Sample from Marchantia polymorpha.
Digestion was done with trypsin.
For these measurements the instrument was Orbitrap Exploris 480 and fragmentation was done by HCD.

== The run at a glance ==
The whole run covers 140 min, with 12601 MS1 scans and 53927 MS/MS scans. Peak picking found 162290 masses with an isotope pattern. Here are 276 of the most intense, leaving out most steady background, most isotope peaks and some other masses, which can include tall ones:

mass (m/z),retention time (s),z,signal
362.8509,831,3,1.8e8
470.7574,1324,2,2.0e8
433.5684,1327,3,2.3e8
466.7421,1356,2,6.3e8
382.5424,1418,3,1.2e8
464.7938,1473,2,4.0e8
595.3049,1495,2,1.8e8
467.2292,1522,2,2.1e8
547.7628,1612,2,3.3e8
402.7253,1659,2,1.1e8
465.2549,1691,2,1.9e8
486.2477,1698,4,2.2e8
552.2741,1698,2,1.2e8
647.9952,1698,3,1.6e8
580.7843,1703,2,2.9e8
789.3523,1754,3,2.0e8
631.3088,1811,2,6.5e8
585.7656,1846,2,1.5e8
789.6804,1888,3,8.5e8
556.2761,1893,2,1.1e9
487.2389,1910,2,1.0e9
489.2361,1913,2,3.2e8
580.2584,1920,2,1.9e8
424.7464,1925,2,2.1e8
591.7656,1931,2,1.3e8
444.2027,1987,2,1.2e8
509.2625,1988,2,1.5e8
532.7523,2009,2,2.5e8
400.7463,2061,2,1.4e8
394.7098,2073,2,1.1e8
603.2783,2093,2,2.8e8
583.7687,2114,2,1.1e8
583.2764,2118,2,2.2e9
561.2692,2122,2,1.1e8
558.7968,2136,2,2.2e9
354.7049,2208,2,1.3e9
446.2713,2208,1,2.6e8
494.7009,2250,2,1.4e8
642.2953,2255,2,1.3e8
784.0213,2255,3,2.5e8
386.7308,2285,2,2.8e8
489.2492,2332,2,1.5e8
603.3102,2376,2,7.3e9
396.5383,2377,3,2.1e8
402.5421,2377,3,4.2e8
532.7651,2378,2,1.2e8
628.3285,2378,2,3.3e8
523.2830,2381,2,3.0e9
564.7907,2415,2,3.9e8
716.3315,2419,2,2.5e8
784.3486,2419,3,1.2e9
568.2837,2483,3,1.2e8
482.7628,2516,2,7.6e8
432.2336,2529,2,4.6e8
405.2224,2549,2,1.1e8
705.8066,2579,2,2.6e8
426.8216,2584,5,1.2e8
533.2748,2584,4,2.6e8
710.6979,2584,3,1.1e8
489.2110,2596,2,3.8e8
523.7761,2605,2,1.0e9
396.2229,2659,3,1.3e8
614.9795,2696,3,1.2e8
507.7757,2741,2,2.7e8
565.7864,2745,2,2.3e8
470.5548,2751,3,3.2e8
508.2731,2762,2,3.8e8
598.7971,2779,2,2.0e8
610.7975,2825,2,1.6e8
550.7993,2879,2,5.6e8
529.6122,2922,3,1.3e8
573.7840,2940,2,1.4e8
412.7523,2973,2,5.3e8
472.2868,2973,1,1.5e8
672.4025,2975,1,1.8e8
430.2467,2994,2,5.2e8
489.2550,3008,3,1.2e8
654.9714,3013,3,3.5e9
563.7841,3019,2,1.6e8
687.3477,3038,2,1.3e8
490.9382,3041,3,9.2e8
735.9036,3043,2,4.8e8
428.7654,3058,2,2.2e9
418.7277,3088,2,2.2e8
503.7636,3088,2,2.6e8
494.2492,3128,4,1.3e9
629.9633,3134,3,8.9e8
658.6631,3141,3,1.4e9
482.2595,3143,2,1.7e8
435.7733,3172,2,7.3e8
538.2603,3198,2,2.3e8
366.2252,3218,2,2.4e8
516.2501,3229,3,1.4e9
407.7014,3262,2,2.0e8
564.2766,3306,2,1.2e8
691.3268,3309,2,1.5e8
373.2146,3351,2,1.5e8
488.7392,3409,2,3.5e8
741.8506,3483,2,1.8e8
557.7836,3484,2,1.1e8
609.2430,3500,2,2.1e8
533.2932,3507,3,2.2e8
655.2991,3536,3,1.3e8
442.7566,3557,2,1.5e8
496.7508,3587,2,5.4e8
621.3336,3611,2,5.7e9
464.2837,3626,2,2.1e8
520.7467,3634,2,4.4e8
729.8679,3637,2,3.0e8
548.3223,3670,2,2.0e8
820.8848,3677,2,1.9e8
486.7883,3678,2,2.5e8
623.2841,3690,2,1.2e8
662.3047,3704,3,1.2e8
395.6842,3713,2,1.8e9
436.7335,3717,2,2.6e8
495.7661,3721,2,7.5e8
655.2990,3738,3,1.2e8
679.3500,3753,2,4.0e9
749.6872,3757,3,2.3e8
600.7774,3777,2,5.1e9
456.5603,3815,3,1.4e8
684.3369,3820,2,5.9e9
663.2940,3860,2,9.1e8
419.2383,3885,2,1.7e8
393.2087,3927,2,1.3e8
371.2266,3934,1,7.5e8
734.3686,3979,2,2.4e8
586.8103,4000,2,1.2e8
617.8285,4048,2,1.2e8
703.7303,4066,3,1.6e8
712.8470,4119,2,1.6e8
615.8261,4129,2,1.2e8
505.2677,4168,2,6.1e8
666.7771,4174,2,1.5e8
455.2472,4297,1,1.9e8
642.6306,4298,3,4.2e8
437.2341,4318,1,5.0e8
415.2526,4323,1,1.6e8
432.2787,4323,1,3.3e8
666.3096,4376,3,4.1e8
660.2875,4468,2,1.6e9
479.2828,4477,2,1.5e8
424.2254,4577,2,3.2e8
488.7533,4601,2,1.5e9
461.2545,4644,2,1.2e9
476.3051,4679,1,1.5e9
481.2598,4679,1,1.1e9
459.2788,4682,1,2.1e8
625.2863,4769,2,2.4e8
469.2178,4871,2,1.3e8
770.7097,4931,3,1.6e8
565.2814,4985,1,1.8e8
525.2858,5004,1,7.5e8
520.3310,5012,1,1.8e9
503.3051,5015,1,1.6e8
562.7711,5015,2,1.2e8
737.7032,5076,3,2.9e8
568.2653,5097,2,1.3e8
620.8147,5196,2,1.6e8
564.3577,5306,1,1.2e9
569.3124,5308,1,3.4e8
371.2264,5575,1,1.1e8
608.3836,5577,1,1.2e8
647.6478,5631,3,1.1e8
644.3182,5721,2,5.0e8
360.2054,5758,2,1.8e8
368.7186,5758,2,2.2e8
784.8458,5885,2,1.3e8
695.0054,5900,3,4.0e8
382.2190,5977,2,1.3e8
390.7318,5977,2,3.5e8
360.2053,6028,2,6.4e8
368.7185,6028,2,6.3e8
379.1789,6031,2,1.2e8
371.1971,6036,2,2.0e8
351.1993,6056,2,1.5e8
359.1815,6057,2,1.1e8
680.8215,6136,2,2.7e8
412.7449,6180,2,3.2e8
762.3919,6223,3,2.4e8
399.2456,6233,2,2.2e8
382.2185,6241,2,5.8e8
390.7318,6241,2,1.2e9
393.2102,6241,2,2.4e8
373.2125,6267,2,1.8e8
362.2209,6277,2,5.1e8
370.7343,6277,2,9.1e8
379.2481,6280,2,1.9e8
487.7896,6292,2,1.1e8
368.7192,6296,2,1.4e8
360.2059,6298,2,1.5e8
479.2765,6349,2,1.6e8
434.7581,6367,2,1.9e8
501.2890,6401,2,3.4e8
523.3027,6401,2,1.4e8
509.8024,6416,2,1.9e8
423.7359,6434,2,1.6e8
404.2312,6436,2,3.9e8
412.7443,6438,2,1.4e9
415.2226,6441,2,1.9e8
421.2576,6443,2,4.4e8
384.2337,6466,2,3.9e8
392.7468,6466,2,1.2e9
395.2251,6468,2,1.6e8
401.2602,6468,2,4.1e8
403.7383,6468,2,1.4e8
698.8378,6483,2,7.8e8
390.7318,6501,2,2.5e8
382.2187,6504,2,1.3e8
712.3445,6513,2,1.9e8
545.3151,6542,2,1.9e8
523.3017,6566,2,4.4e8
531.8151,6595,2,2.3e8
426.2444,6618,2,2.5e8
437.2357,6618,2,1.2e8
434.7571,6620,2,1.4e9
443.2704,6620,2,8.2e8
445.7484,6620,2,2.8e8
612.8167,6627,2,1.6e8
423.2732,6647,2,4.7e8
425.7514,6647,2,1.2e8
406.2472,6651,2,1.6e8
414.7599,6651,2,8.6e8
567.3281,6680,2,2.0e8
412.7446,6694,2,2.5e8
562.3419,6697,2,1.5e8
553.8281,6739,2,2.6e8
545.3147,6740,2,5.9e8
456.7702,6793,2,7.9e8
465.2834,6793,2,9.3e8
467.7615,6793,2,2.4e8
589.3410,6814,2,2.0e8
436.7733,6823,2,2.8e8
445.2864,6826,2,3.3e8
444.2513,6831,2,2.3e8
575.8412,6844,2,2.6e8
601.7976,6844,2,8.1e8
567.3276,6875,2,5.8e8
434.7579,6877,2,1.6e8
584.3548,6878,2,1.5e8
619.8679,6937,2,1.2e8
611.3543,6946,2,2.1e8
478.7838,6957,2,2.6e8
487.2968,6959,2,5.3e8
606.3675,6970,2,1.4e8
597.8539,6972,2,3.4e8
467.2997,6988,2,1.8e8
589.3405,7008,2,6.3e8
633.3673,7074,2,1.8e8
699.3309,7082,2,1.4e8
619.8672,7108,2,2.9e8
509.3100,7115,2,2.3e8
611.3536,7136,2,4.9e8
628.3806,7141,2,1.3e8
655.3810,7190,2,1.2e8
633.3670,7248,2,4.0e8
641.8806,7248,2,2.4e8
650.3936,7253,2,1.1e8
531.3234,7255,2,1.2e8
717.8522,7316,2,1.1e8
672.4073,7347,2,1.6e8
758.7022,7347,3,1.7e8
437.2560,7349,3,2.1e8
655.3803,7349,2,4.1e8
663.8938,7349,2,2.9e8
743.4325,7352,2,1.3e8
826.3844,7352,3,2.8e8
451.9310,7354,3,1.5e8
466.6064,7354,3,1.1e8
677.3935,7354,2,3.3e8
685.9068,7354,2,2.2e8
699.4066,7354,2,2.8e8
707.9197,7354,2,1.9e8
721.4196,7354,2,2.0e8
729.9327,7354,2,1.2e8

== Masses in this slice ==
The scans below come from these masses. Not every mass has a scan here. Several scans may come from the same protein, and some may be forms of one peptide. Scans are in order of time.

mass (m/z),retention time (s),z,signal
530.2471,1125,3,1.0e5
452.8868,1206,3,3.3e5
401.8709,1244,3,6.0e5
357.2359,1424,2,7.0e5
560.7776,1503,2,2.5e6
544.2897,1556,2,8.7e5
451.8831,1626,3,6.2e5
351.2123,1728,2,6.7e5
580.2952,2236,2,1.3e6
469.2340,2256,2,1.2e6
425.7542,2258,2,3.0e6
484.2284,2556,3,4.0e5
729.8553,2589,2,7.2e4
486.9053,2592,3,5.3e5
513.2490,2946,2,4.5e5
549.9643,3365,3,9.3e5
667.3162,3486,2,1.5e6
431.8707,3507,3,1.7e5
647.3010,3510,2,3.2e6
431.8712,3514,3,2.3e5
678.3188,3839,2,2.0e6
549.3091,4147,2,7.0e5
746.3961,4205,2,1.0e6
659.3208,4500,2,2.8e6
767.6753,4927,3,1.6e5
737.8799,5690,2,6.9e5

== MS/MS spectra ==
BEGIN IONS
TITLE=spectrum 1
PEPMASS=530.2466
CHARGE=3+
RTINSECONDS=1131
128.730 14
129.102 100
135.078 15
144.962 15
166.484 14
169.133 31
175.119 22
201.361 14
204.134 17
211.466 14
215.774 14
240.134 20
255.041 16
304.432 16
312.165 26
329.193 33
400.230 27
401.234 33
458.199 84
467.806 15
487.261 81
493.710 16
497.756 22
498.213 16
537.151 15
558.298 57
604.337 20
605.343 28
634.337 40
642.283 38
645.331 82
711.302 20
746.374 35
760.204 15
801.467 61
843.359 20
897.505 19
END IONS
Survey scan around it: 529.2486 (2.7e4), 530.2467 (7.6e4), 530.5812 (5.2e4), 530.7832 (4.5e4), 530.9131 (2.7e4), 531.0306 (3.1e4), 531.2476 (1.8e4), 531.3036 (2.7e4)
Interpretation: ARDDPSSNTSASAGPR - 99%
Protein: Tim44-like domain-containing protein (AXG93_4605s1260, A0A176WM79)
Explained peaks:
175.119 y1
329.193 y3
400.230 y4
487.261 y5
558.298 y6
645.331 y7
746.374 y8
458.199 b4
642.283 b6
843.359 b8
312.165 y3-NH3
711.302 b7-H2O

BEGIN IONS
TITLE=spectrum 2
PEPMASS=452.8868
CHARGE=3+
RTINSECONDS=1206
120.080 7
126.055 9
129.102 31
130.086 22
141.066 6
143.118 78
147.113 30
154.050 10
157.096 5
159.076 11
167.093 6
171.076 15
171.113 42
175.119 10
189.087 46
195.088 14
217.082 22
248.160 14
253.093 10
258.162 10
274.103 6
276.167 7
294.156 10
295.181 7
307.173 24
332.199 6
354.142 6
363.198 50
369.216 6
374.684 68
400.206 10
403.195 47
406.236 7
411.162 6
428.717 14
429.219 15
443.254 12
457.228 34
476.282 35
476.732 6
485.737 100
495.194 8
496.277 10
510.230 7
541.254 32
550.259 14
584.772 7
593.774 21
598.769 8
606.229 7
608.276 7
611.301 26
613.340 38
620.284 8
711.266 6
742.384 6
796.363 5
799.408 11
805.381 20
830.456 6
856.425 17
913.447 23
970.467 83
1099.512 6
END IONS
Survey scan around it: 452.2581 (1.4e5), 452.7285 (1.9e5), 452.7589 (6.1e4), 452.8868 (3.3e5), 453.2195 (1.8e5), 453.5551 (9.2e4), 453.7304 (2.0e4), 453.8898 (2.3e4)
Interpretation: VASEGGGGEHISTR - 99%
Protein: Protein kinase domain-containing protein (AXG93_812s1010, A0A176W079)
Explained peaks:
175.119 y1
276.167 y2
363.198 y3
476.282 y4
613.340 y5
307.173 y5^2+
742.384 y6
799.408 y7
400.206 y7^2+
856.425 y8
428.717 y8^2+
913.447 y9
457.228 y9^2+
970.467 y10
485.737 y10^2+
1099.512 y11
550.259 y11^2+
593.774 y12^2+
171.113 b2
476.732 y10-H2O^2+
584.772 y12-H2O^2+
620.284 y13-H2O^2+
143.118 a2
141.066 internal AS-H2O
159.076 internal AS
171.076 internal ST-H2O
189.087 internal ST
217.082 internal SE
274.103 internal SEG
429.219 y8^2+ isotope

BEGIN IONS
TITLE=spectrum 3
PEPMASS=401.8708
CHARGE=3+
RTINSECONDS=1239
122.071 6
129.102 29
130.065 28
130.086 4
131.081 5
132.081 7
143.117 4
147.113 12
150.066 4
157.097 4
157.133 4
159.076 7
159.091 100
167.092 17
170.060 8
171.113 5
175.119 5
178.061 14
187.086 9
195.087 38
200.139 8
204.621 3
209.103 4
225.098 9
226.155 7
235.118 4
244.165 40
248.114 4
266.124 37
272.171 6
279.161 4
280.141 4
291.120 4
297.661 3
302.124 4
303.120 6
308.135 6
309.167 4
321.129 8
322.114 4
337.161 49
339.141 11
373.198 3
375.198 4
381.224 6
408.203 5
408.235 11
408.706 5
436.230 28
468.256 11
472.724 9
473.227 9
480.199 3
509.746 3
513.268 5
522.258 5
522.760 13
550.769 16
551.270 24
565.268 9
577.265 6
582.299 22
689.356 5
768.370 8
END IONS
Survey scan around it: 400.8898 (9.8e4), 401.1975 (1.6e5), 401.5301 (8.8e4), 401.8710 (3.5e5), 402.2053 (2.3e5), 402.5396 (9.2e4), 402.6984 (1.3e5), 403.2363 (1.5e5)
Interpretation: GHAAVWNSHPK - 99%
Protein: 40S ribosomal protein S29 (Mp_5g15120, A0AAF6BIK1)
Explained peaks:
147.113 y1
244.165 y2
381.224 y3
468.256 y4
582.299 y5
768.370 y6
195.087 b2
266.124 b3
337.161 b4
436.230 b5
129.102 y1-H2O
130.086 y1-NH3
226.155 y2-H2O
565.268 y5-NH3
248.114 b3-H2O
167.092 a2
309.167 a4
408.235 a5
143.117 internal AV-CO
171.113 internal AV
209.103 internal HA
225.098 internal SH
235.118 internal HP
280.141 internal HAA
321.129 internal NSH-H2O
339.141 internal NSH
159.091 Imm-W

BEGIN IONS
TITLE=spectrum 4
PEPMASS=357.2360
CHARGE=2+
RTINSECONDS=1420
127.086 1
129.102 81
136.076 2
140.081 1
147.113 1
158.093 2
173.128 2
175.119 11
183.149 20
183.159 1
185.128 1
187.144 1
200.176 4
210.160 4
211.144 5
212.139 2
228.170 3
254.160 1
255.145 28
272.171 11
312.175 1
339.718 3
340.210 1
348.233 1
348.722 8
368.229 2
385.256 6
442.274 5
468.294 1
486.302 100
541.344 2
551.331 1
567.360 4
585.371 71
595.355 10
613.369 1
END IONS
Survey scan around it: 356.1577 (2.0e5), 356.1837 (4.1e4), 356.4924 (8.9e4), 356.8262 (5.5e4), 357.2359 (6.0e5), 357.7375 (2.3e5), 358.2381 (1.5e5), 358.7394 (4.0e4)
Interpretation: KPGVGKK - 55%; or something unlisted - 45%
Explained peaks:
147.113 y1
585.371 y6
567.360 b6
129.102 y1-H2O
348.233 precursor-H2O^2+
348.722 precursor-NH3^2+

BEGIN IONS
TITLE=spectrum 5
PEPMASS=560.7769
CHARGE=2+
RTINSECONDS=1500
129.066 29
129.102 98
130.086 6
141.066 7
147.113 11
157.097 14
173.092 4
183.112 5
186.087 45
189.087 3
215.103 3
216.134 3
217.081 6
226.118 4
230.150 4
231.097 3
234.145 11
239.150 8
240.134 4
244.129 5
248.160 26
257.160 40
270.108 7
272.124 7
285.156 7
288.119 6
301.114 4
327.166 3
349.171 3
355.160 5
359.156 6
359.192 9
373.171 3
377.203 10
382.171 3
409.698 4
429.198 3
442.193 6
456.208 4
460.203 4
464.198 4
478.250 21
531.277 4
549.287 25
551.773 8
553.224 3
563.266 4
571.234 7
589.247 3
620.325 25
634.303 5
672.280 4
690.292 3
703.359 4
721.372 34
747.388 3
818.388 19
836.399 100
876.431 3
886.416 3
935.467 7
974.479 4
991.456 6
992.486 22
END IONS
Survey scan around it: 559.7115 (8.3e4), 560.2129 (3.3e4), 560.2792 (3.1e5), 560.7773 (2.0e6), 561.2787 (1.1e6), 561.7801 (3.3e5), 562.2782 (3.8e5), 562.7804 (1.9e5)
Interpretation: GAGVDTAATETK - 99%
Protein: CCT-theta (AXG93_3893s1050, A0A176WA26)
Explained peaks:
147.113 y1
248.160 y2
377.203 y3
478.250 y4
549.287 y5
620.325 y6
721.372 y7
836.399 y8
935.467 y9
992.486 y10
129.066 b2
186.087 b3
285.156 b4
129.102 y1-H2O
130.086 y1-NH3
230.150 y2-H2O
359.192 y3-H2O
531.277 y5-H2O
703.359 y7-H2O
818.388 y8-H2O
409.698 y8-H2O^2+
974.479 y10-H2O
382.171 b5-H2O
257.160 a4
551.773 precursor-H2O^2+
157.097 internal GV
173.092 internal TA
189.087 internal DT-CO
215.103 internal VD
217.081 internal DT
226.118 internal TAA-H2O
231.097 internal TE
244.129 internal TAA
270.108 internal DTA-H2O
272.124 internal GVD
288.119 internal DTA
359.156 internal DTAA
373.171 internal GVDT

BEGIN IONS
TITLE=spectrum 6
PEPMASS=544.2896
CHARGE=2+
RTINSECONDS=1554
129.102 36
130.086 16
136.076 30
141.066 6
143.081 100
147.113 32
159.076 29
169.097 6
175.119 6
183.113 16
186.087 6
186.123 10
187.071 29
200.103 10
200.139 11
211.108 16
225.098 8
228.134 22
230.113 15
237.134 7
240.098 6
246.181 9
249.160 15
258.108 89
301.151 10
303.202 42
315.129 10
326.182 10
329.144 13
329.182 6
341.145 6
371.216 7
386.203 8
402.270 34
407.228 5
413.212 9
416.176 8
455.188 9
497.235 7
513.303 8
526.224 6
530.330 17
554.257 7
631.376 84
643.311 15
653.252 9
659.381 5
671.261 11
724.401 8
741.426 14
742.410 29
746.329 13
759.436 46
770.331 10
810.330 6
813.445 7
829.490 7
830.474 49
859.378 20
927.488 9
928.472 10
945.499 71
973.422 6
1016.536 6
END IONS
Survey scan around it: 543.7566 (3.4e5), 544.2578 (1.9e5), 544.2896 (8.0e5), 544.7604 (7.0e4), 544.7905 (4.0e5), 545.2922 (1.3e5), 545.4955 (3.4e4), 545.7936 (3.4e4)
Interpretation: AADAQTQVGVK - 99%
Protein: Uncharacterized protein (AXG93_1962s1700, A0A176WF98)
Explained peaks:
147.113 y1
246.181 y2
303.202 y3
402.270 y4
530.330 y5
631.376 y6
759.436 y7
830.474 y8
945.499 y9
1016.536 y10
143.081 b2
258.108 b3
329.144 b4
129.102 y1-H2O
130.086 y1-NH3
513.303 y5-NH3
741.426 y7-H2O
742.410 y7-NH3
371.216 y7-H2O^2+
813.445 y8-NH3
407.228 y8-NH3^2+
927.488 y9-H2O
928.472 y9-NH3
240.098 b3-H2O
230.113 a3
301.151 a4
159.076 internal AD-CO
187.071 internal AD
200.103 internal AQ
200.139 internal QV-CO
228.134 internal QV
315.129 internal DAQ
329.182 internal TQV
386.203 internal TQVG
416.176 internal DAQT

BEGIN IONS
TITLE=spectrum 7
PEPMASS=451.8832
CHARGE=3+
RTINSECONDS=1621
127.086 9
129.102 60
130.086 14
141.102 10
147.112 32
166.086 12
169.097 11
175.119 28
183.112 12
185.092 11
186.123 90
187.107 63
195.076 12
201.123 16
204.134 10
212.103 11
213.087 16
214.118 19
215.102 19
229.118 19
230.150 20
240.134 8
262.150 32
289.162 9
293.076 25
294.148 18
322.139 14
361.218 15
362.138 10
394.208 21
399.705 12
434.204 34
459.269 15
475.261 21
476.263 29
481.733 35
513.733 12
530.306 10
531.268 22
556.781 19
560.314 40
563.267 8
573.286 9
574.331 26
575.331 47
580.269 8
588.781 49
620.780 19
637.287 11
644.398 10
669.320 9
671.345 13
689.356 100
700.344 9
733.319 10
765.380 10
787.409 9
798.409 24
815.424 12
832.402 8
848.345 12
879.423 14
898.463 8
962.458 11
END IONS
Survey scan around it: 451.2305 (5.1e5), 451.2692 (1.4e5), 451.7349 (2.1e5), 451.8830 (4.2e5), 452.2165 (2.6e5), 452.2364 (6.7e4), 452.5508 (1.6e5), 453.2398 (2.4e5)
Interpretation: IDVM[Oxidation]NKDEVM[Oxidation]K - 90%
Protein: CCT-theta (AXG93_3893s1050, A0A176WA26)
Explained peaks:
147.112 y1
294.148 y2
637.287 y5
765.380 y6
879.423 y7
513.733 y8^2+
563.267 y9^2+
620.780 y10^2+
229.118 b2
129.102 y1-H2O
130.086 y1-NH3
230.150 y2-CH4SO
573.286 y5-CH4SO
815.424 y7-CH4SO
962.458 y8-CH4SO
481.733 y8-CH4SO^2+
531.268 y9-CH4SO^2+
588.781 y10-CH4SO^2+
201.123 a2
Another precursor seems to contribute: NPDVNVSR (2+), giving y1 175.119, b2 212.103, y2 262.150, y3 361.218, y4 475.261, y5 574.331, y6 689.356

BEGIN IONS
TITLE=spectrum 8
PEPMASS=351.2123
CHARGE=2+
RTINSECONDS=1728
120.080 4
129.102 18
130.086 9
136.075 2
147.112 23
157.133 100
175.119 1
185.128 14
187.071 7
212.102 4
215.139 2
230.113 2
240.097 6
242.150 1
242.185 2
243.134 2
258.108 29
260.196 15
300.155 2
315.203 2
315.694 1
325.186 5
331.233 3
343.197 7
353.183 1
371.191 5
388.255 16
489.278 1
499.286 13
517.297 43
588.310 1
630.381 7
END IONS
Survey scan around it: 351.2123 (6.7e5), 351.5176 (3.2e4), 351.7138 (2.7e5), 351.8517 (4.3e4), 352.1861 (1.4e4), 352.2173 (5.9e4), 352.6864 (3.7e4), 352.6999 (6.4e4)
Interpretation: AIEGAIK - 50%; or ALEGALK - 50%
These differ only by I and L, which have the same mass.
Protein: Cytochrome P450 (AXG93_3218s1280, A0A176WJC2)
Explained peaks under the best match:
147.112 y1
260.196 y2
331.233 y3
388.255 y4
517.297 y5
630.381 y6
315.694 y6^2+
185.128 b2
371.191 b4
129.102 y1-H2O
130.086 y1-NH3
242.185 y2-H2O
499.286 y5-H2O
353.183 b4-H2O
157.133 a2
343.197 a4
187.071 internal EG
215.139 internal IE-CO
240.097 internal EGA-H2O
242.150 internal GAI
243.134 internal IE
258.108 internal EGA
300.155 internal IEG

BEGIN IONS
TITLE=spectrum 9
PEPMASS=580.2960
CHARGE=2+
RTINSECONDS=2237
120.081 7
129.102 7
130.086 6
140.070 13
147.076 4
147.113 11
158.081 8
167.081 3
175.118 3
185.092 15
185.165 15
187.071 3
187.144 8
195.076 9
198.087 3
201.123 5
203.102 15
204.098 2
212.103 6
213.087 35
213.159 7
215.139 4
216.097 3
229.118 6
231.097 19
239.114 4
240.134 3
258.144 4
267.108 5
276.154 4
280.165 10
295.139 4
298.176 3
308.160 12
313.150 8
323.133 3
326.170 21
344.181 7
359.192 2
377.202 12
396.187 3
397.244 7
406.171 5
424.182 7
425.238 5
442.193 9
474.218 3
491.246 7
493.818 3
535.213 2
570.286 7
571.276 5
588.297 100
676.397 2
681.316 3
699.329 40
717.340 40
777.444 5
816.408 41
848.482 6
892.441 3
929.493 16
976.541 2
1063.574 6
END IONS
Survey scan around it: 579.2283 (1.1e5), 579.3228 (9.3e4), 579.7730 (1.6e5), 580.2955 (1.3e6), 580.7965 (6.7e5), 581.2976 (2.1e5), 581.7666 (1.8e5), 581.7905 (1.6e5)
Interpretation: ETLVEPNTEK - 99%
Protein: CCT-theta (AXG93_3893s1050, A0A176WA26)
Explained peaks:
147.113 y1
276.154 y2
377.202 y3
491.246 y4
588.297 y5
717.340 y6
816.408 y7
929.493 y8
231.097 b2
344.181 b3
129.102 y1-H2O
130.086 y1-NH3
258.144 y2-H2O
359.192 y3-H2O
474.218 y4-NH3
570.286 y5-H2O
571.276 y5-NH3
699.329 y6-H2O
213.087 b2-H2O
326.170 b3-H2O
425.238 b4-H2O
203.102 a2
185.165 internal LV-CO
187.144 internal TL-CO
198.087 internal NT-H2O
201.123 internal VE-CO
212.103 internal PN
213.159 internal LV
215.139 internal TL
216.097 internal NT
229.118 internal VE
295.139 internal PNT-H2O
313.150 internal PNT
442.193 internal EPNT

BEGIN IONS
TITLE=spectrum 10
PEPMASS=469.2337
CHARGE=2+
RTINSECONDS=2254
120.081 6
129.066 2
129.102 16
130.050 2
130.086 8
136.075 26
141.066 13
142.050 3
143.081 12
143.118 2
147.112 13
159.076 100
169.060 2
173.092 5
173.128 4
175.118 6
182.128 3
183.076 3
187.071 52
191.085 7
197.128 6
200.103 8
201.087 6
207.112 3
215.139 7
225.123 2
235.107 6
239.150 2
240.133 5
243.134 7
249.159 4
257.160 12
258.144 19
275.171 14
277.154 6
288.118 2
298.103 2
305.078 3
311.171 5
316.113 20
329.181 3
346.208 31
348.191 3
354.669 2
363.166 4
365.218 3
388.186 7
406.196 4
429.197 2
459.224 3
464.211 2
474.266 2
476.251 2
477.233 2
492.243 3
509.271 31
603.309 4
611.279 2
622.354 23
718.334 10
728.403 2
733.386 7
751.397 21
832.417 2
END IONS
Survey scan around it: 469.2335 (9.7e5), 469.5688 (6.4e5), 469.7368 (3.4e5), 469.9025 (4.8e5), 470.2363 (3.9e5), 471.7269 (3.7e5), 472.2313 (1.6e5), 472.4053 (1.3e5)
Interpretation: DAELYAQK - 99%
Protein: Uncharacterized protein (AXG93_1962s1700, A0A176WF98)
Explained peaks:
147.112 y1
275.171 y2
346.208 y3
509.271 y4
622.354 y5
751.397 y6
187.071 b2
316.113 b3
429.197 b4
129.102 y1-H2O
130.086 y1-NH3
257.160 y2-H2O
258.144 y2-NH3
329.181 y3-NH3
492.243 y4-NH3
733.386 y6-H2O
169.060 b2-H2O
298.103 b3-H2O
159.076 a2
288.118 a3
173.092 internal AE-CO
183.076 internal AE-H2O
200.103 internal AQ
201.087 internal AE
207.112 internal YA-CO
215.139 internal EL-CO
225.123 internal EL-H2O
235.107 internal YA
243.134 internal EL
249.159 internal LY-CO
277.154 internal LY
348.191 internal LYA
363.166 internal YAQ
388.186 internal ELY-H2O
406.196 internal ELY
476.251 internal LYAQ
477.233 internal AELY
136.075 Imm-Y

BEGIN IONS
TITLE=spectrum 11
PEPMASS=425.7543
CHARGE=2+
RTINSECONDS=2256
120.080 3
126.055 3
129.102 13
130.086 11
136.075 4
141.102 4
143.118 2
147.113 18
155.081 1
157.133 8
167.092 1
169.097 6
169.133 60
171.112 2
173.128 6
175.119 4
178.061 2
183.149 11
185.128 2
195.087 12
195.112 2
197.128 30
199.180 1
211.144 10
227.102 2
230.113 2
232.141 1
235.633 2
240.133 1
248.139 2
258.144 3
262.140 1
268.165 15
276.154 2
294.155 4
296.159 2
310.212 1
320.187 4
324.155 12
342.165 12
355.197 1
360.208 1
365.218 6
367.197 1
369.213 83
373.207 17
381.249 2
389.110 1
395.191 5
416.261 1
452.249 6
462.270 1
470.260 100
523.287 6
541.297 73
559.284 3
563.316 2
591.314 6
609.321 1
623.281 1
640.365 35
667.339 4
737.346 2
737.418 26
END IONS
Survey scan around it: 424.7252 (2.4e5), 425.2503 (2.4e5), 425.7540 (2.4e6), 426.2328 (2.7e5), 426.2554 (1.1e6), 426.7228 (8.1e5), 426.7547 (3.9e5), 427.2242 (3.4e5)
Interpretation: IPVAPPEK - 99%
Protein: ubiquitinyl hydrolase 1 (AXG93_2334s1170, A0A176W5H6)
Explained peaks:
147.113 y1
276.154 y2
373.207 y3
470.260 y4
235.633 y4^2+
541.297 y5
640.365 y6
737.418 y7
369.213 y7^2+
211.144 b2
310.212 b3
381.249 b4
129.102 y1-H2O
130.086 y1-NH3
258.144 y2-H2O
355.197 y3-H2O
452.249 y4-H2O
523.287 y5-H2O
360.208 y7-H2O^2+
183.149 a2
141.102 internal AP-CO
143.118 internal VA-CO
169.097 internal AP
169.133 internal PV-CO
171.112 internal VA
195.112 internal PP
197.128 internal PV
227.102 internal PE
268.165 internal PVA
324.155 internal PPE
365.218 internal PVAP
395.191 internal APPE
462.270 internal PVAPP
591.314 internal PVAPPE

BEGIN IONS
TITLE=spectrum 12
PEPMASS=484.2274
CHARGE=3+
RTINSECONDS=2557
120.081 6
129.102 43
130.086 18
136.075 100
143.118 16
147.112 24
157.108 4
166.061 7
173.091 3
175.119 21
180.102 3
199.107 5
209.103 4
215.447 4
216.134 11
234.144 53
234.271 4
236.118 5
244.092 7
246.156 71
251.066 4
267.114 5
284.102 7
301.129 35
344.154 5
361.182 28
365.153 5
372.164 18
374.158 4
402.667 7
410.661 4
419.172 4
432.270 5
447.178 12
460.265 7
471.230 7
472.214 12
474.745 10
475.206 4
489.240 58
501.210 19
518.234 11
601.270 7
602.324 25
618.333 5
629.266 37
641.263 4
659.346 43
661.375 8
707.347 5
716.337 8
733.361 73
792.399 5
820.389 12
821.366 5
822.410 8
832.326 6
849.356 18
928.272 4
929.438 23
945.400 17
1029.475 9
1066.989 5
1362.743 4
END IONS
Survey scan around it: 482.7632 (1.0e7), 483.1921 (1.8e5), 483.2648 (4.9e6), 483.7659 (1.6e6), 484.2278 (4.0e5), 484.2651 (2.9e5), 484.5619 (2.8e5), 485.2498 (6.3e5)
Interpretation: YHAEQYGLQDAR - 99%
Protein: ubiquitinyl hydrolase 1 (AXG93_2334s1170, A0A176W5H6)
Explained peaks:
175.119 y1
246.156 y2
361.182 y3
489.240 y4
602.324 y5
659.346 y6
822.410 y7
301.129 b2
372.164 b3
501.210 b4
629.266 b5
849.356 b7
157.108 y1-H2O
344.154 y3-NH3
471.230 y4-H2O
472.214 y4-NH3
236.118 y4-H2O^2+
832.326 b7-NH3
945.400 b8-NH3
601.270 a5
209.103 internal HA
244.092 internal QD
136.075 Imm-Y

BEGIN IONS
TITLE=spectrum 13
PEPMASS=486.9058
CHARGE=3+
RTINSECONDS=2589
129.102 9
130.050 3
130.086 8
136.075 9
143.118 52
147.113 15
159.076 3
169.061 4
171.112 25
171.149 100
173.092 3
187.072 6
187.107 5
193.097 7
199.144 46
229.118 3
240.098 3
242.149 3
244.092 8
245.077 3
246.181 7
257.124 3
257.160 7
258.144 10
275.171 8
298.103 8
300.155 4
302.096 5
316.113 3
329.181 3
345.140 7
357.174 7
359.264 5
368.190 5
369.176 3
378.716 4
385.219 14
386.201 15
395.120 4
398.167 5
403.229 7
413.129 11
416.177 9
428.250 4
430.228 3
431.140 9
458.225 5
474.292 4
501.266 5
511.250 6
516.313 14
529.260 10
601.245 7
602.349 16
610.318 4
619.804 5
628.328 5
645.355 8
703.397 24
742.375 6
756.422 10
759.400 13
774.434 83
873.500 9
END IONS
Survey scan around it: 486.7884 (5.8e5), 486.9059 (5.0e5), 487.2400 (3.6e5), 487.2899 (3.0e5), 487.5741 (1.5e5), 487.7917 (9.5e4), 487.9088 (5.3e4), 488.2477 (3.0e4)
Interpretation: AVEGEDVNEIQQK - 99%
Protein: Uncharacterized protein (AXG93_1962s1700, A0A176WF98)
Explained peaks:
147.113 y1
275.171 y2
403.229 y3
516.313 y4
645.355 y5
759.400 y6
171.112 b2
300.155 b3
357.174 b4
601.245 b6
129.102 y1-H2O
130.086 y1-NH3
257.160 y2-H2O
258.144 y2-NH3
385.219 y3-H2O
386.201 y3-NH3
628.328 y5-NH3
742.375 y6-NH3
143.118 a2
329.181 a4
298.103 internal EGE-H2O
302.096 internal GED
316.113 internal EGE
431.140 internal EGED

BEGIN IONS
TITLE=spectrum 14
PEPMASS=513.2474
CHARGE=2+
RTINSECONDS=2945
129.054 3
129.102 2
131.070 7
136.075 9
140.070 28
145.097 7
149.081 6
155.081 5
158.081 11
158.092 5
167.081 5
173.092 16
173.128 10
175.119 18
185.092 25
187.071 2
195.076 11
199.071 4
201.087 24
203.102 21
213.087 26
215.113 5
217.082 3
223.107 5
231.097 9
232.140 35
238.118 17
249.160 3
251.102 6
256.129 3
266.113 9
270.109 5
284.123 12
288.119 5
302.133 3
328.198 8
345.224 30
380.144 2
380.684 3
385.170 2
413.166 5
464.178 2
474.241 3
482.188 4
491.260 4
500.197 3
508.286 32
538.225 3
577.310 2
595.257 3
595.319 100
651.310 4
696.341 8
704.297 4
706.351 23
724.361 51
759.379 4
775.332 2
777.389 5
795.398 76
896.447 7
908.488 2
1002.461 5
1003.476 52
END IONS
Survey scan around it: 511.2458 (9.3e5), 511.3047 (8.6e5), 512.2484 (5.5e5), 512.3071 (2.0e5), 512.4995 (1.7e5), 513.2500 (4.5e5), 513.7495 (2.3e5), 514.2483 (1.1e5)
Interpretation: ETAESYLGR - 99%
Protein: Uncharacterized protein (AXG93_1962s1700, A0A176WF98)
Explained peaks:
175.119 y1
232.140 y2
345.224 y3
508.286 y4
595.319 y5
724.361 y6
795.398 y7
896.447 y8
231.097 b2
302.133 b3
158.092 y1-NH3
215.113 y2-NH3
328.198 y3-NH3
491.260 y4-NH3
577.310 y5-H2O
706.351 y6-H2O
777.389 y7-H2O
213.087 b2-H2O
284.123 b3-H2O
413.166 b4-H2O
500.197 b5-H2O
203.102 a2
145.097 internal TA-CO
155.081 internal TA-H2O
173.092 internal TA
199.071 internal ES-H2O
201.087 internal AE
217.082 internal ES
223.107 internal SY-CO
251.102 internal SY
270.109 internal AES-H2O
288.119 internal AES
380.144 internal ESY
136.075 Imm-Y

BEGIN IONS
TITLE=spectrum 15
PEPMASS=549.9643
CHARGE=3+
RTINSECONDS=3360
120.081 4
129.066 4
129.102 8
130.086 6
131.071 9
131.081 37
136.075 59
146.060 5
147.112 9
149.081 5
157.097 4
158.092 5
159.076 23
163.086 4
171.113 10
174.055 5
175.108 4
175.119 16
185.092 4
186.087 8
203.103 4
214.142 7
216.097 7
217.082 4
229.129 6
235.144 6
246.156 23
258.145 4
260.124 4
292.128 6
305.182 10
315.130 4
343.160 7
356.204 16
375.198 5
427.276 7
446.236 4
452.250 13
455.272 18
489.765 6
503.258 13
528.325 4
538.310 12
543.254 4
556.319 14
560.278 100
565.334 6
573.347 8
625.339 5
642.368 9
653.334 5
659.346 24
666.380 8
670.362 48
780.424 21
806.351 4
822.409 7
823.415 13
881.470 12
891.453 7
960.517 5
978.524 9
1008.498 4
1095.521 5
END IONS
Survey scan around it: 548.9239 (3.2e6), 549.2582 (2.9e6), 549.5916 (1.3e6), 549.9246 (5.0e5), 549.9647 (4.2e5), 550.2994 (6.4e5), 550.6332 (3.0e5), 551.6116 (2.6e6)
Interpretation: RQAVTNPTNTLFGTK - 99%
Protein: Uncharacterized protein (AXG93_1962s1700, A0A176WF98)
Explained peaks:
147.112 y1
305.182 y3
452.250 y4
565.334 y5
666.380 y6
780.424 y7
881.470 y8
978.524 y9
489.765 y9^2+
356.204 b3
455.272 b4
556.319 b5
670.362 b6
129.102 y1-H2O
130.086 y1-NH3
960.517 y9-H2O
538.310 b5-H2O
653.334 b6-NH3
427.276 a4
528.325 a5
642.368 a6
120.081 Imm-F

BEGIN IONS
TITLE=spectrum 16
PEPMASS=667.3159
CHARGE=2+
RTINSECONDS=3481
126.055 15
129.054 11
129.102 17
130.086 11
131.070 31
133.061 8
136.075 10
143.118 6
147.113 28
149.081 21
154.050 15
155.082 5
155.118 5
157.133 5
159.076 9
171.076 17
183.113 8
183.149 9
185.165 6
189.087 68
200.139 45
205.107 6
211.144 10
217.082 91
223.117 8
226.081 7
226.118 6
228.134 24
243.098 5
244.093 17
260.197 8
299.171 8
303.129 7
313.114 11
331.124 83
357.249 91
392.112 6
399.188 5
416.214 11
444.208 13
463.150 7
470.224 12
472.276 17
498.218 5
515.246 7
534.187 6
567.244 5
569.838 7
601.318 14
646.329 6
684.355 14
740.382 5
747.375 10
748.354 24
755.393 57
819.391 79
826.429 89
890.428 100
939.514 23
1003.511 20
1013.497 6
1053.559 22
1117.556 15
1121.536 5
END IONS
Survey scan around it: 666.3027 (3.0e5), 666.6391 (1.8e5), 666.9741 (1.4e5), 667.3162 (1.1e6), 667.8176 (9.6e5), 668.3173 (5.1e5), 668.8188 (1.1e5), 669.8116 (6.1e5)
Interpretation: SENLAAM[Oxidation]EDPLK - 99%
Protein: ATP-dependent Clp protease proteolytic subunit (AXG93_154s1140, A0A176VID4)
Explained peaks:
147.113 y1
260.197 y2
357.249 y3
472.276 y4
601.318 y5
748.354 y6
819.391 y7
890.428 y8
1003.511 y9
1117.556 y10
217.082 b2
331.124 b3
444.208 b4
515.246 b5
129.102 y1-H2O
130.086 y1-NH3
684.355 y6-CH4SO
755.393 y7-CH4SO
826.429 y8-CH4SO
939.514 y9-CH4SO
1053.559 y10-CH4SO
313.114 b3-H2O
498.218 b5-NH3
189.087 a2
303.129 a3
416.214 a4
183.149 internal PL-CO
200.139 internal NL-CO
211.144 internal PL
226.081 internal EN-H2O
228.134 internal NL
244.093 internal EN
299.171 internal NLA
392.112 internal M[Oxidation]ED
463.150 internal AM[Oxidation]ED

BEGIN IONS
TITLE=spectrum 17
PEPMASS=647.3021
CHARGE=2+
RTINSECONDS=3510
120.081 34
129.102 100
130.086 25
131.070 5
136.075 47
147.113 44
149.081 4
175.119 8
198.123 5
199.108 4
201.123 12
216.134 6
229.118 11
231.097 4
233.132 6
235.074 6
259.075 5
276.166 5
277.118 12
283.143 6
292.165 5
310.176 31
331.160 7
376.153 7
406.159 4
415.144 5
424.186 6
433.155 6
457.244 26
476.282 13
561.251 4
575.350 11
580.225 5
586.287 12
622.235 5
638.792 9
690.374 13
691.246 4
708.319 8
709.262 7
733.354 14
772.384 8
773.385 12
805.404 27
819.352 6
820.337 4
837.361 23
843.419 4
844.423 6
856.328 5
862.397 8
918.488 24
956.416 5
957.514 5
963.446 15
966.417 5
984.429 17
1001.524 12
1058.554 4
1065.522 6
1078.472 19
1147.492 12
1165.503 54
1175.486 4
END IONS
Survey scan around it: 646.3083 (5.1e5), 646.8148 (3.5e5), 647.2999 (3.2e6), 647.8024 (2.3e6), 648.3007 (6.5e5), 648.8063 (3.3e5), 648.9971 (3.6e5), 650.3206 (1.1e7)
Interpretation: KSDTEFEFYK - 99%
Protein: 26S proteasome regulatory subunit 6B homolog (AXG93_3310s1180, A0A176W110)
Explained peaks:
147.113 y1
310.176 y2
457.244 y3
586.287 y4
733.354 y5
862.397 y6
963.446 y7
1078.472 y8
1165.503 y9
216.134 b2
331.160 b3
561.251 b5
708.319 b6
837.361 b7
984.429 b8
1147.492 b9
129.102 y1-H2O
130.086 y1-NH3
292.165 y2-H2O
198.123 b2-H2O
199.108 b2-NH3
819.352 b7-H2O
820.337 b7-NH3
966.417 b8-H2O
638.792 precursor-NH3^2+
231.097 internal TE
277.118 internal EF
406.159 internal EFE
424.186 internal FEF
433.155 internal SDTE
120.081 Imm-F
136.075 Imm-Y
Another precursor seems to contribute: VEM[Oxidation]LDDVTVTR (2+), giving y1 175.119, b2 229.118, y2 276.166, b3 376.153, y4 476.282, y5 575.350, y6 690.374, y7 805.404, y8 918.488, y9 1065.522

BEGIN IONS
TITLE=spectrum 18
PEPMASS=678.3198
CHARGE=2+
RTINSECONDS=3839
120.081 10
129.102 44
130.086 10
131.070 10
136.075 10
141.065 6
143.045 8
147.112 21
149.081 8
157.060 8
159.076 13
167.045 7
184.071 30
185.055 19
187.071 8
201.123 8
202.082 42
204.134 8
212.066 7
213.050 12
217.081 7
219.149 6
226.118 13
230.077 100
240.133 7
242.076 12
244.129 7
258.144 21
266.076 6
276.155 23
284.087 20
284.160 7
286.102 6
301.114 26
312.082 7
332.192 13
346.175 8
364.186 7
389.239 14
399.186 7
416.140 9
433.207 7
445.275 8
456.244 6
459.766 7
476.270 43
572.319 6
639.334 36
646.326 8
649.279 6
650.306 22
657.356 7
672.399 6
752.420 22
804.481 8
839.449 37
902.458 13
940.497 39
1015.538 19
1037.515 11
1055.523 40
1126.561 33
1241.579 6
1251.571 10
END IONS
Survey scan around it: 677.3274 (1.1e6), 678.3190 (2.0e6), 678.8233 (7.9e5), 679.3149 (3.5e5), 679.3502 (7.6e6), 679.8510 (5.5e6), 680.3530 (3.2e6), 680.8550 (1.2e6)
Interpretation: NDADTSLYSIEK - 99%
Protein: Uncharacterized protein (AXG93_1962s1700, A0A176WF98)
Explained peaks:
147.112 y1
276.155 y2
389.239 y3
476.270 y4
639.334 y5
752.420 y6
839.449 y7
940.497 y8
1055.523 y9
1126.561 y10
1241.579 y11
230.077 b2
301.114 b3
416.140 b4
129.102 y1-H2O
130.086 y1-NH3
258.144 y2-H2O
1037.515 y9-H2O
212.066 b2-H2O
213.050 b2-NH3
284.087 b3-NH3
202.082 a2
159.076 internal DA-CO
187.071 internal DA
201.123 internal SL
217.081 internal DT
346.175 internal SLY-H2O
364.186 internal SLY
136.075 Imm-Y

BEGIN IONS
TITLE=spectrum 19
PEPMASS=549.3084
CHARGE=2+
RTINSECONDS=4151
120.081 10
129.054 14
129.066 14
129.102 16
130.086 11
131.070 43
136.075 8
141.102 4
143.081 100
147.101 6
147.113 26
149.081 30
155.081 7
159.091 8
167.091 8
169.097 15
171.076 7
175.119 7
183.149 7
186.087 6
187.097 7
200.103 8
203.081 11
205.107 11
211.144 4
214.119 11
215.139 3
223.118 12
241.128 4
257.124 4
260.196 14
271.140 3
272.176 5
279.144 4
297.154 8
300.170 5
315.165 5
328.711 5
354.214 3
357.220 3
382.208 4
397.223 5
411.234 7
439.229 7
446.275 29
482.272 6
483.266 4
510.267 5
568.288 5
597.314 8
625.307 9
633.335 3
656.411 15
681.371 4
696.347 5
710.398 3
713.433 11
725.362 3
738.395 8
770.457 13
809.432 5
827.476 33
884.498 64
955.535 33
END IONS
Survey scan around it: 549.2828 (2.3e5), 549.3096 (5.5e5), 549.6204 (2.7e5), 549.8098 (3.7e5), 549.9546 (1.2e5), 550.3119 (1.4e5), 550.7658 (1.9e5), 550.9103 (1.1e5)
Interpretation: AAAGGGGPIWLK - 99%
Protein: Protein CHAPERONE-LIKE PROTEIN OF POR1, chloroplastic (AXG93_601s1090, A0A176WM43)
Explained peaks:
147.113 y1
260.196 y2
446.275 y3
656.411 y5
713.433 y6
357.220 y6^2+
770.457 y7
827.476 y8
884.498 y9
955.535 y10
143.081 b2
214.119 b3
271.140 b4
129.102 y1-H2O
130.086 y1-NH3
129.066 internal AG
155.081 internal GP
183.149 internal PI-CO
186.087 internal AGG
200.103 internal AAG
211.144 internal PI
257.124 internal AAGG
272.176 internal IW-CO
300.170 internal IW
397.223 internal PIW
159.091 Imm-W

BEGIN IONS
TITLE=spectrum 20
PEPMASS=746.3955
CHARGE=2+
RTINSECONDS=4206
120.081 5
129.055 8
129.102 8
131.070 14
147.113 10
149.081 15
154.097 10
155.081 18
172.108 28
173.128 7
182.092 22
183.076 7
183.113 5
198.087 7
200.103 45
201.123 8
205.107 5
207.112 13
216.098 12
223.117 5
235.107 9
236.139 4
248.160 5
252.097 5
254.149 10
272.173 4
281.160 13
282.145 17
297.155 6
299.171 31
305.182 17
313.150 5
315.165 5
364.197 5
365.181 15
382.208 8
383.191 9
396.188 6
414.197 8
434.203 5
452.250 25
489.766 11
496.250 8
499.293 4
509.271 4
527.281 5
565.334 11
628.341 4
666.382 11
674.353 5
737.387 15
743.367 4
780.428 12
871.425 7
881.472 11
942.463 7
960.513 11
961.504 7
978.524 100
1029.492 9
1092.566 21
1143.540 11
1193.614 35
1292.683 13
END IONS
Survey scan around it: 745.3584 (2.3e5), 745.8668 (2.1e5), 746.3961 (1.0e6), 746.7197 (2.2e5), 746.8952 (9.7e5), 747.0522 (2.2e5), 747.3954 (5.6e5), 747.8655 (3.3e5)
Against scan 15, this peptide measures about 156.09 Da lighter. Recurring here: that scan's y3, y4, y5, y6, y7, y8, y9 and y9^2+. Moved by the same mass: scan 15's b3 to 200.103 (b2 here), b4 to 299.171 (b3 here).
Interpretation: QAVTNPTNTLFGTK - 99%
Protein: Uncharacterized protein (AXG93_1962s1700, A0A176WF98)
Explained peaks:
147.113 y1
248.160 y2
305.182 y3
452.250 y4
565.334 y5
666.382 y6
780.428 y7
881.472 y8
978.524 y9
489.766 y9^2+
1092.566 y10
1193.614 y11
1292.683 y12
200.103 b2
299.171 b3
129.102 y1-H2O
960.513 y9-H2O
961.504 y9-NH3
182.092 b2-H2O
183.076 b2-NH3
281.160 b3-H2O
282.145 b3-NH3
382.208 b4-H2O
383.191 b4-NH3
496.250 b5-H2O
172.108 a2
737.387 precursor-H2O^2+
173.128 internal VT-CO
183.113 internal VT-H2O
198.087 internal TN-H2O
201.123 internal VT
216.098 internal TN
297.155 internal VTN-H2O
313.150 internal TNP
315.165 internal VTN
414.197 internal TNPT
527.281 internal PTNTL
674.353 internal PTNTLF
120.081 Imm-F

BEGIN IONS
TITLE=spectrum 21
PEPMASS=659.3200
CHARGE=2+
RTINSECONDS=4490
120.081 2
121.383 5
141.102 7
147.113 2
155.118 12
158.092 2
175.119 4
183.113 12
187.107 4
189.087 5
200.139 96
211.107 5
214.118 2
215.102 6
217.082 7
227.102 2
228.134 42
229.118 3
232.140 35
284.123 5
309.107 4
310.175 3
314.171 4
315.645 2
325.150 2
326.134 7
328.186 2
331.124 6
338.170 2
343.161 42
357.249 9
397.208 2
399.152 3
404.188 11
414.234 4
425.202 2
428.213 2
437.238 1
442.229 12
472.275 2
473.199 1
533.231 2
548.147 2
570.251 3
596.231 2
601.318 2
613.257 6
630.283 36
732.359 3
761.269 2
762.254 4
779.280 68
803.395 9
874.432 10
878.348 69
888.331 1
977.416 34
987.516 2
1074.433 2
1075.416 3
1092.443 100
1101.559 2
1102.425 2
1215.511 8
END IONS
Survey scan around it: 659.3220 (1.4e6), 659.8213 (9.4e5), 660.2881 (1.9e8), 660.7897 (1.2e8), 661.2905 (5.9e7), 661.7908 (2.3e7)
Relative to scan 16, the neutral mass is about 15.99 Da lighter. The peaks in common include scan 16's b2, b3, y1, y3, y4 and y5. Shifted by that mass: that scan's y6 to 732.359, y7 to 803.395, y8 to 874.432, y9 to 987.516, y10 to 1101.559.
Interpretation: SENLAAMEDPLK - 90%
Protein: ATP-dependent Clp protease proteolytic subunit (AXG93_154s1140, A0A176VID4)
Explained peaks:
147.113 y1
357.249 y3
472.275 y4
601.318 y5
732.359 y6
803.395 y7
874.432 y8
987.516 y9
1101.559 y10
217.082 b2
331.124 b3
189.087 a2

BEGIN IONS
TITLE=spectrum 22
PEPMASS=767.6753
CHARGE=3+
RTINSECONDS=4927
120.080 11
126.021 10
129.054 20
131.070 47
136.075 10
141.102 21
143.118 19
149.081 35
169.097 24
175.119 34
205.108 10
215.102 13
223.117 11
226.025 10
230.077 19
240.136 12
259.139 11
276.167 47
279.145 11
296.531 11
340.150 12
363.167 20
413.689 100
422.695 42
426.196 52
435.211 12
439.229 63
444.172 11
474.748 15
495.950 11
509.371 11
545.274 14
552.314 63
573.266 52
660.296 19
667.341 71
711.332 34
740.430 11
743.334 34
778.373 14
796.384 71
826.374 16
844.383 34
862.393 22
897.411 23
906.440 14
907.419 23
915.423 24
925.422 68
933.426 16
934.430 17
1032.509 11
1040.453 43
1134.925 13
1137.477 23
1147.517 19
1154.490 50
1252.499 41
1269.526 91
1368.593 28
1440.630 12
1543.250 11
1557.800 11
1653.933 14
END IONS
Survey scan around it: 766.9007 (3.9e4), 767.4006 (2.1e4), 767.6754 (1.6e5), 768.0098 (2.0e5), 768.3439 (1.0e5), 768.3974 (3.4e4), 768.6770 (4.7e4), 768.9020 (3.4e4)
Interpretation: PAAGEFSTTAVDNDEEDLYTR - 99%
Protein: 26S proteasome regulatory subunit 6B homolog (AXG93_3310s1180, A0A176W110)
Explained peaks:
175.119 y1
276.167 y2
439.229 y3
552.314 y4
667.341 y5
796.384 y6
925.422 y7
1040.453 y8
1154.490 y9
1269.526 y10
1368.593 y11
169.097 b2
240.136 b3
426.196 b5
573.266 b6
660.296 b7
862.393 b9
933.426 b10
1032.509 b11
1147.517 b12
259.139 y2-NH3
778.373 y6-H2O
907.419 y7-H2O
1137.477 y9-NH3
1252.499 y10-NH3
279.145 b4-H2O
743.334 b8-H2O
844.383 b9-H2O
915.423 b10-H2O
141.102 a2
545.274 a6
215.102 internal VD
230.077 internal DN
444.172 internal VDND
120.080 Imm-F
136.075 Imm-Y
934.430 b10 isotope

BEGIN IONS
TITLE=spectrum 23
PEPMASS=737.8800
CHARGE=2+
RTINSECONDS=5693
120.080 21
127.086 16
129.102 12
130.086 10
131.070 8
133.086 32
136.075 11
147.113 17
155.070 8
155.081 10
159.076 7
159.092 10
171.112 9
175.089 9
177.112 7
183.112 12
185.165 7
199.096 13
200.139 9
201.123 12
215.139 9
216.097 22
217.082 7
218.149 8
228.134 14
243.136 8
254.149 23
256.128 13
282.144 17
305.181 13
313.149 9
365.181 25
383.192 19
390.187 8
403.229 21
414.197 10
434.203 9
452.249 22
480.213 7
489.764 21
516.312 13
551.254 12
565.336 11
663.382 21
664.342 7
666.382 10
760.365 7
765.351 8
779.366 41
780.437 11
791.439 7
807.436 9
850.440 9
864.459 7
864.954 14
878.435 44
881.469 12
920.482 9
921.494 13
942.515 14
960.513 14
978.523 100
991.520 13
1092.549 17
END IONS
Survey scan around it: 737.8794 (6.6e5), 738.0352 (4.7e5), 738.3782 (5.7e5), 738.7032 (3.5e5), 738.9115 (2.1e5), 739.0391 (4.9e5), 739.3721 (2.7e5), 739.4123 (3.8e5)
Compared with scan 20, the neutral mass is about 17.03 Da lighter. Recurring here: that scan's y1, y3, y4, y5, y6, y8, y9 and y9^2+. Moved by the same mass: that scan's b3 to 282.144.
Interpretation: [Gln->pyro-Glu]-QAVTNPTNTLFGTK - 99%
Protein: Uncharacterized protein (AXG93_1962s1700, A0A176WF98)
Explained peaks:
147.113 y1
305.181 y3
452.249 y4
565.336 y5
666.382 y6
881.469 y8
978.523 y9
489.764 y9^2+
282.144 b3
383.192 b4
129.102 y1-H2O
130.086 y1-NH3
960.513 y9-H2O
365.181 b4-H2O
480.213 b5-NH3
155.081 a2
254.149 a3
159.076 internal GT
183.112 internal VT-H2O
201.123 internal VT
215.139 internal TL
216.097 internal TN
313.149 internal TNP
414.197 internal TNPT
120.080 Imm-F
Another precursor seems to contribute: LGEHNIDVLEGNEQFINAAK (3+), giving b2 171.112, y2 218.149, y4 403.229, y5 516.312, b5 551.254, y6 663.382, b6 664.342, b7 779.366, y7 791.439, b8 878.435, y8 920.482, b9 991.520

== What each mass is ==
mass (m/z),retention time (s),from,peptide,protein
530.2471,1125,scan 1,ARDDPSSNTSASAGPR,Tim44-like domain-containing protein (A0A176WM79)
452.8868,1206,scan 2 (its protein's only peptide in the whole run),VASEGGGGEHISTR,Protein kinase domain-containing protein (A0A176W079) (rests on one peptide)
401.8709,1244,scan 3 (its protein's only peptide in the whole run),GHAAVWNSHPK,40S ribosomal protein S29 (A0AAF6BIK1) (rests on one peptide)
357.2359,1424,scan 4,KPGVGKK (uncertain),-
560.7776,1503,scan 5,GAGVDTAATETK,CCT-theta (A0A176WA26)
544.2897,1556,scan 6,AADAQTQVGVK,Uncharacterized protein (A0A176WF98)
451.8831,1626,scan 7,IDVM[Oxidation]NKDEVM[Oxidation]K,CCT-theta (A0A176WA26)
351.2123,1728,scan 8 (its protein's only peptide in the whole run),AIEGAIK (I or L uncertain),Cytochrome P450 (A0A176WJC2) (rests on one peptide)
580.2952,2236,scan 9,ETLVEPNTEK,CCT-theta (A0A176WA26)
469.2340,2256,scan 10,DAELYAQK,Uncharacterized protein (A0A176WF98)
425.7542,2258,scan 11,IPVAPPEK,ubiquitinyl hydrolase 1 (A0A176W5H6)
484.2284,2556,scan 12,YHAEQYGLQDAR,ubiquitinyl hydrolase 1 (A0A176W5H6)
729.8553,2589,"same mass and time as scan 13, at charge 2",AVEGEDVNEIQQK,Uncharacterized protein (A0A176WF98)
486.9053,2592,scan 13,AVEGEDVNEIQQK,Uncharacterized protein (A0A176WF98)
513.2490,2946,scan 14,ETAESYLGR,Uncharacterized protein (A0A176WF98)
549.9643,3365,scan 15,RQAVTNPTNTLFGTK,Uncharacterized protein (A0A176WF98)
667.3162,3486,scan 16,SENLAAM[Oxidation]EDPLK,ATP-dependent Clp protease proteolytic subunit (A0A176VID4)
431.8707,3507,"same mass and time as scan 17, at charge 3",KSDTEFEFYK,26S proteasome regulatory subunit 6B homolog (A0A176W110)
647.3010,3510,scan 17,KSDTEFEFYK,26S proteasome regulatory subunit 6B homolog (A0A176W110)
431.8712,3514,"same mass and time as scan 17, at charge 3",KSDTEFEFYK,26S proteasome regulatory subunit 6B homolog (A0A176W110)
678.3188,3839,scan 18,NDADTSLYSIEK,Uncharacterized protein (A0A176WF98)
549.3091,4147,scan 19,AAAGGGGPIWLK,"Protein CHAPERONE-LIKE PROTEIN OF POR1, chloroplastic (A0A176WM43)"
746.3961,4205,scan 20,QAVTNPTNTLFGTK,Uncharacterized protein (A0A176WF98)
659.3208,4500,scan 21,SENLAAMEDPLK,ATP-dependent Clp protease proteolytic subunit (A0A176VID4)
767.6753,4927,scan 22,PAAGEFSTTAVDNDEEDLYTR,26S proteasome regulatory subunit 6B homolog (A0A176W110)
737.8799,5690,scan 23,[Gln->pyro-Glu]-QAVTNPTNTLFGTK,Uncharacterized protein (A0A176WF98)

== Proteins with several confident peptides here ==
- Scans 5, 7 and 9: 3 peptides of CCT-theta (AXG93_3893s1050, A0A176WA26). These scans cover residues 238-258 and 340-351 of its 636 residues.
- Scans 6, 10, 13, 14, 15, 18, 20 and 23: 7 peptides of Uncharacterized protein (AXG93_1962s1700, A0A176WF98). These scans cover residues 120-134, 189-197, 487-497, 576-583, 595-606 and 633-645 of its 690 residues.
- Scans 11 and 12: 2 peptides of ubiquitinyl hydrolase 1 (AXG93_2334s1170, A0A176W5H6). These scans cover residues 377-388 and 689-696 of its 1131 residues.
- Scans 17 and 22: 2 peptides of 26S proteasome regulatory subunit 6B homolog (AXG93_3310s1180, A0A176W110). These scans cover residues 20-40 and 406-415 of its 415 residues.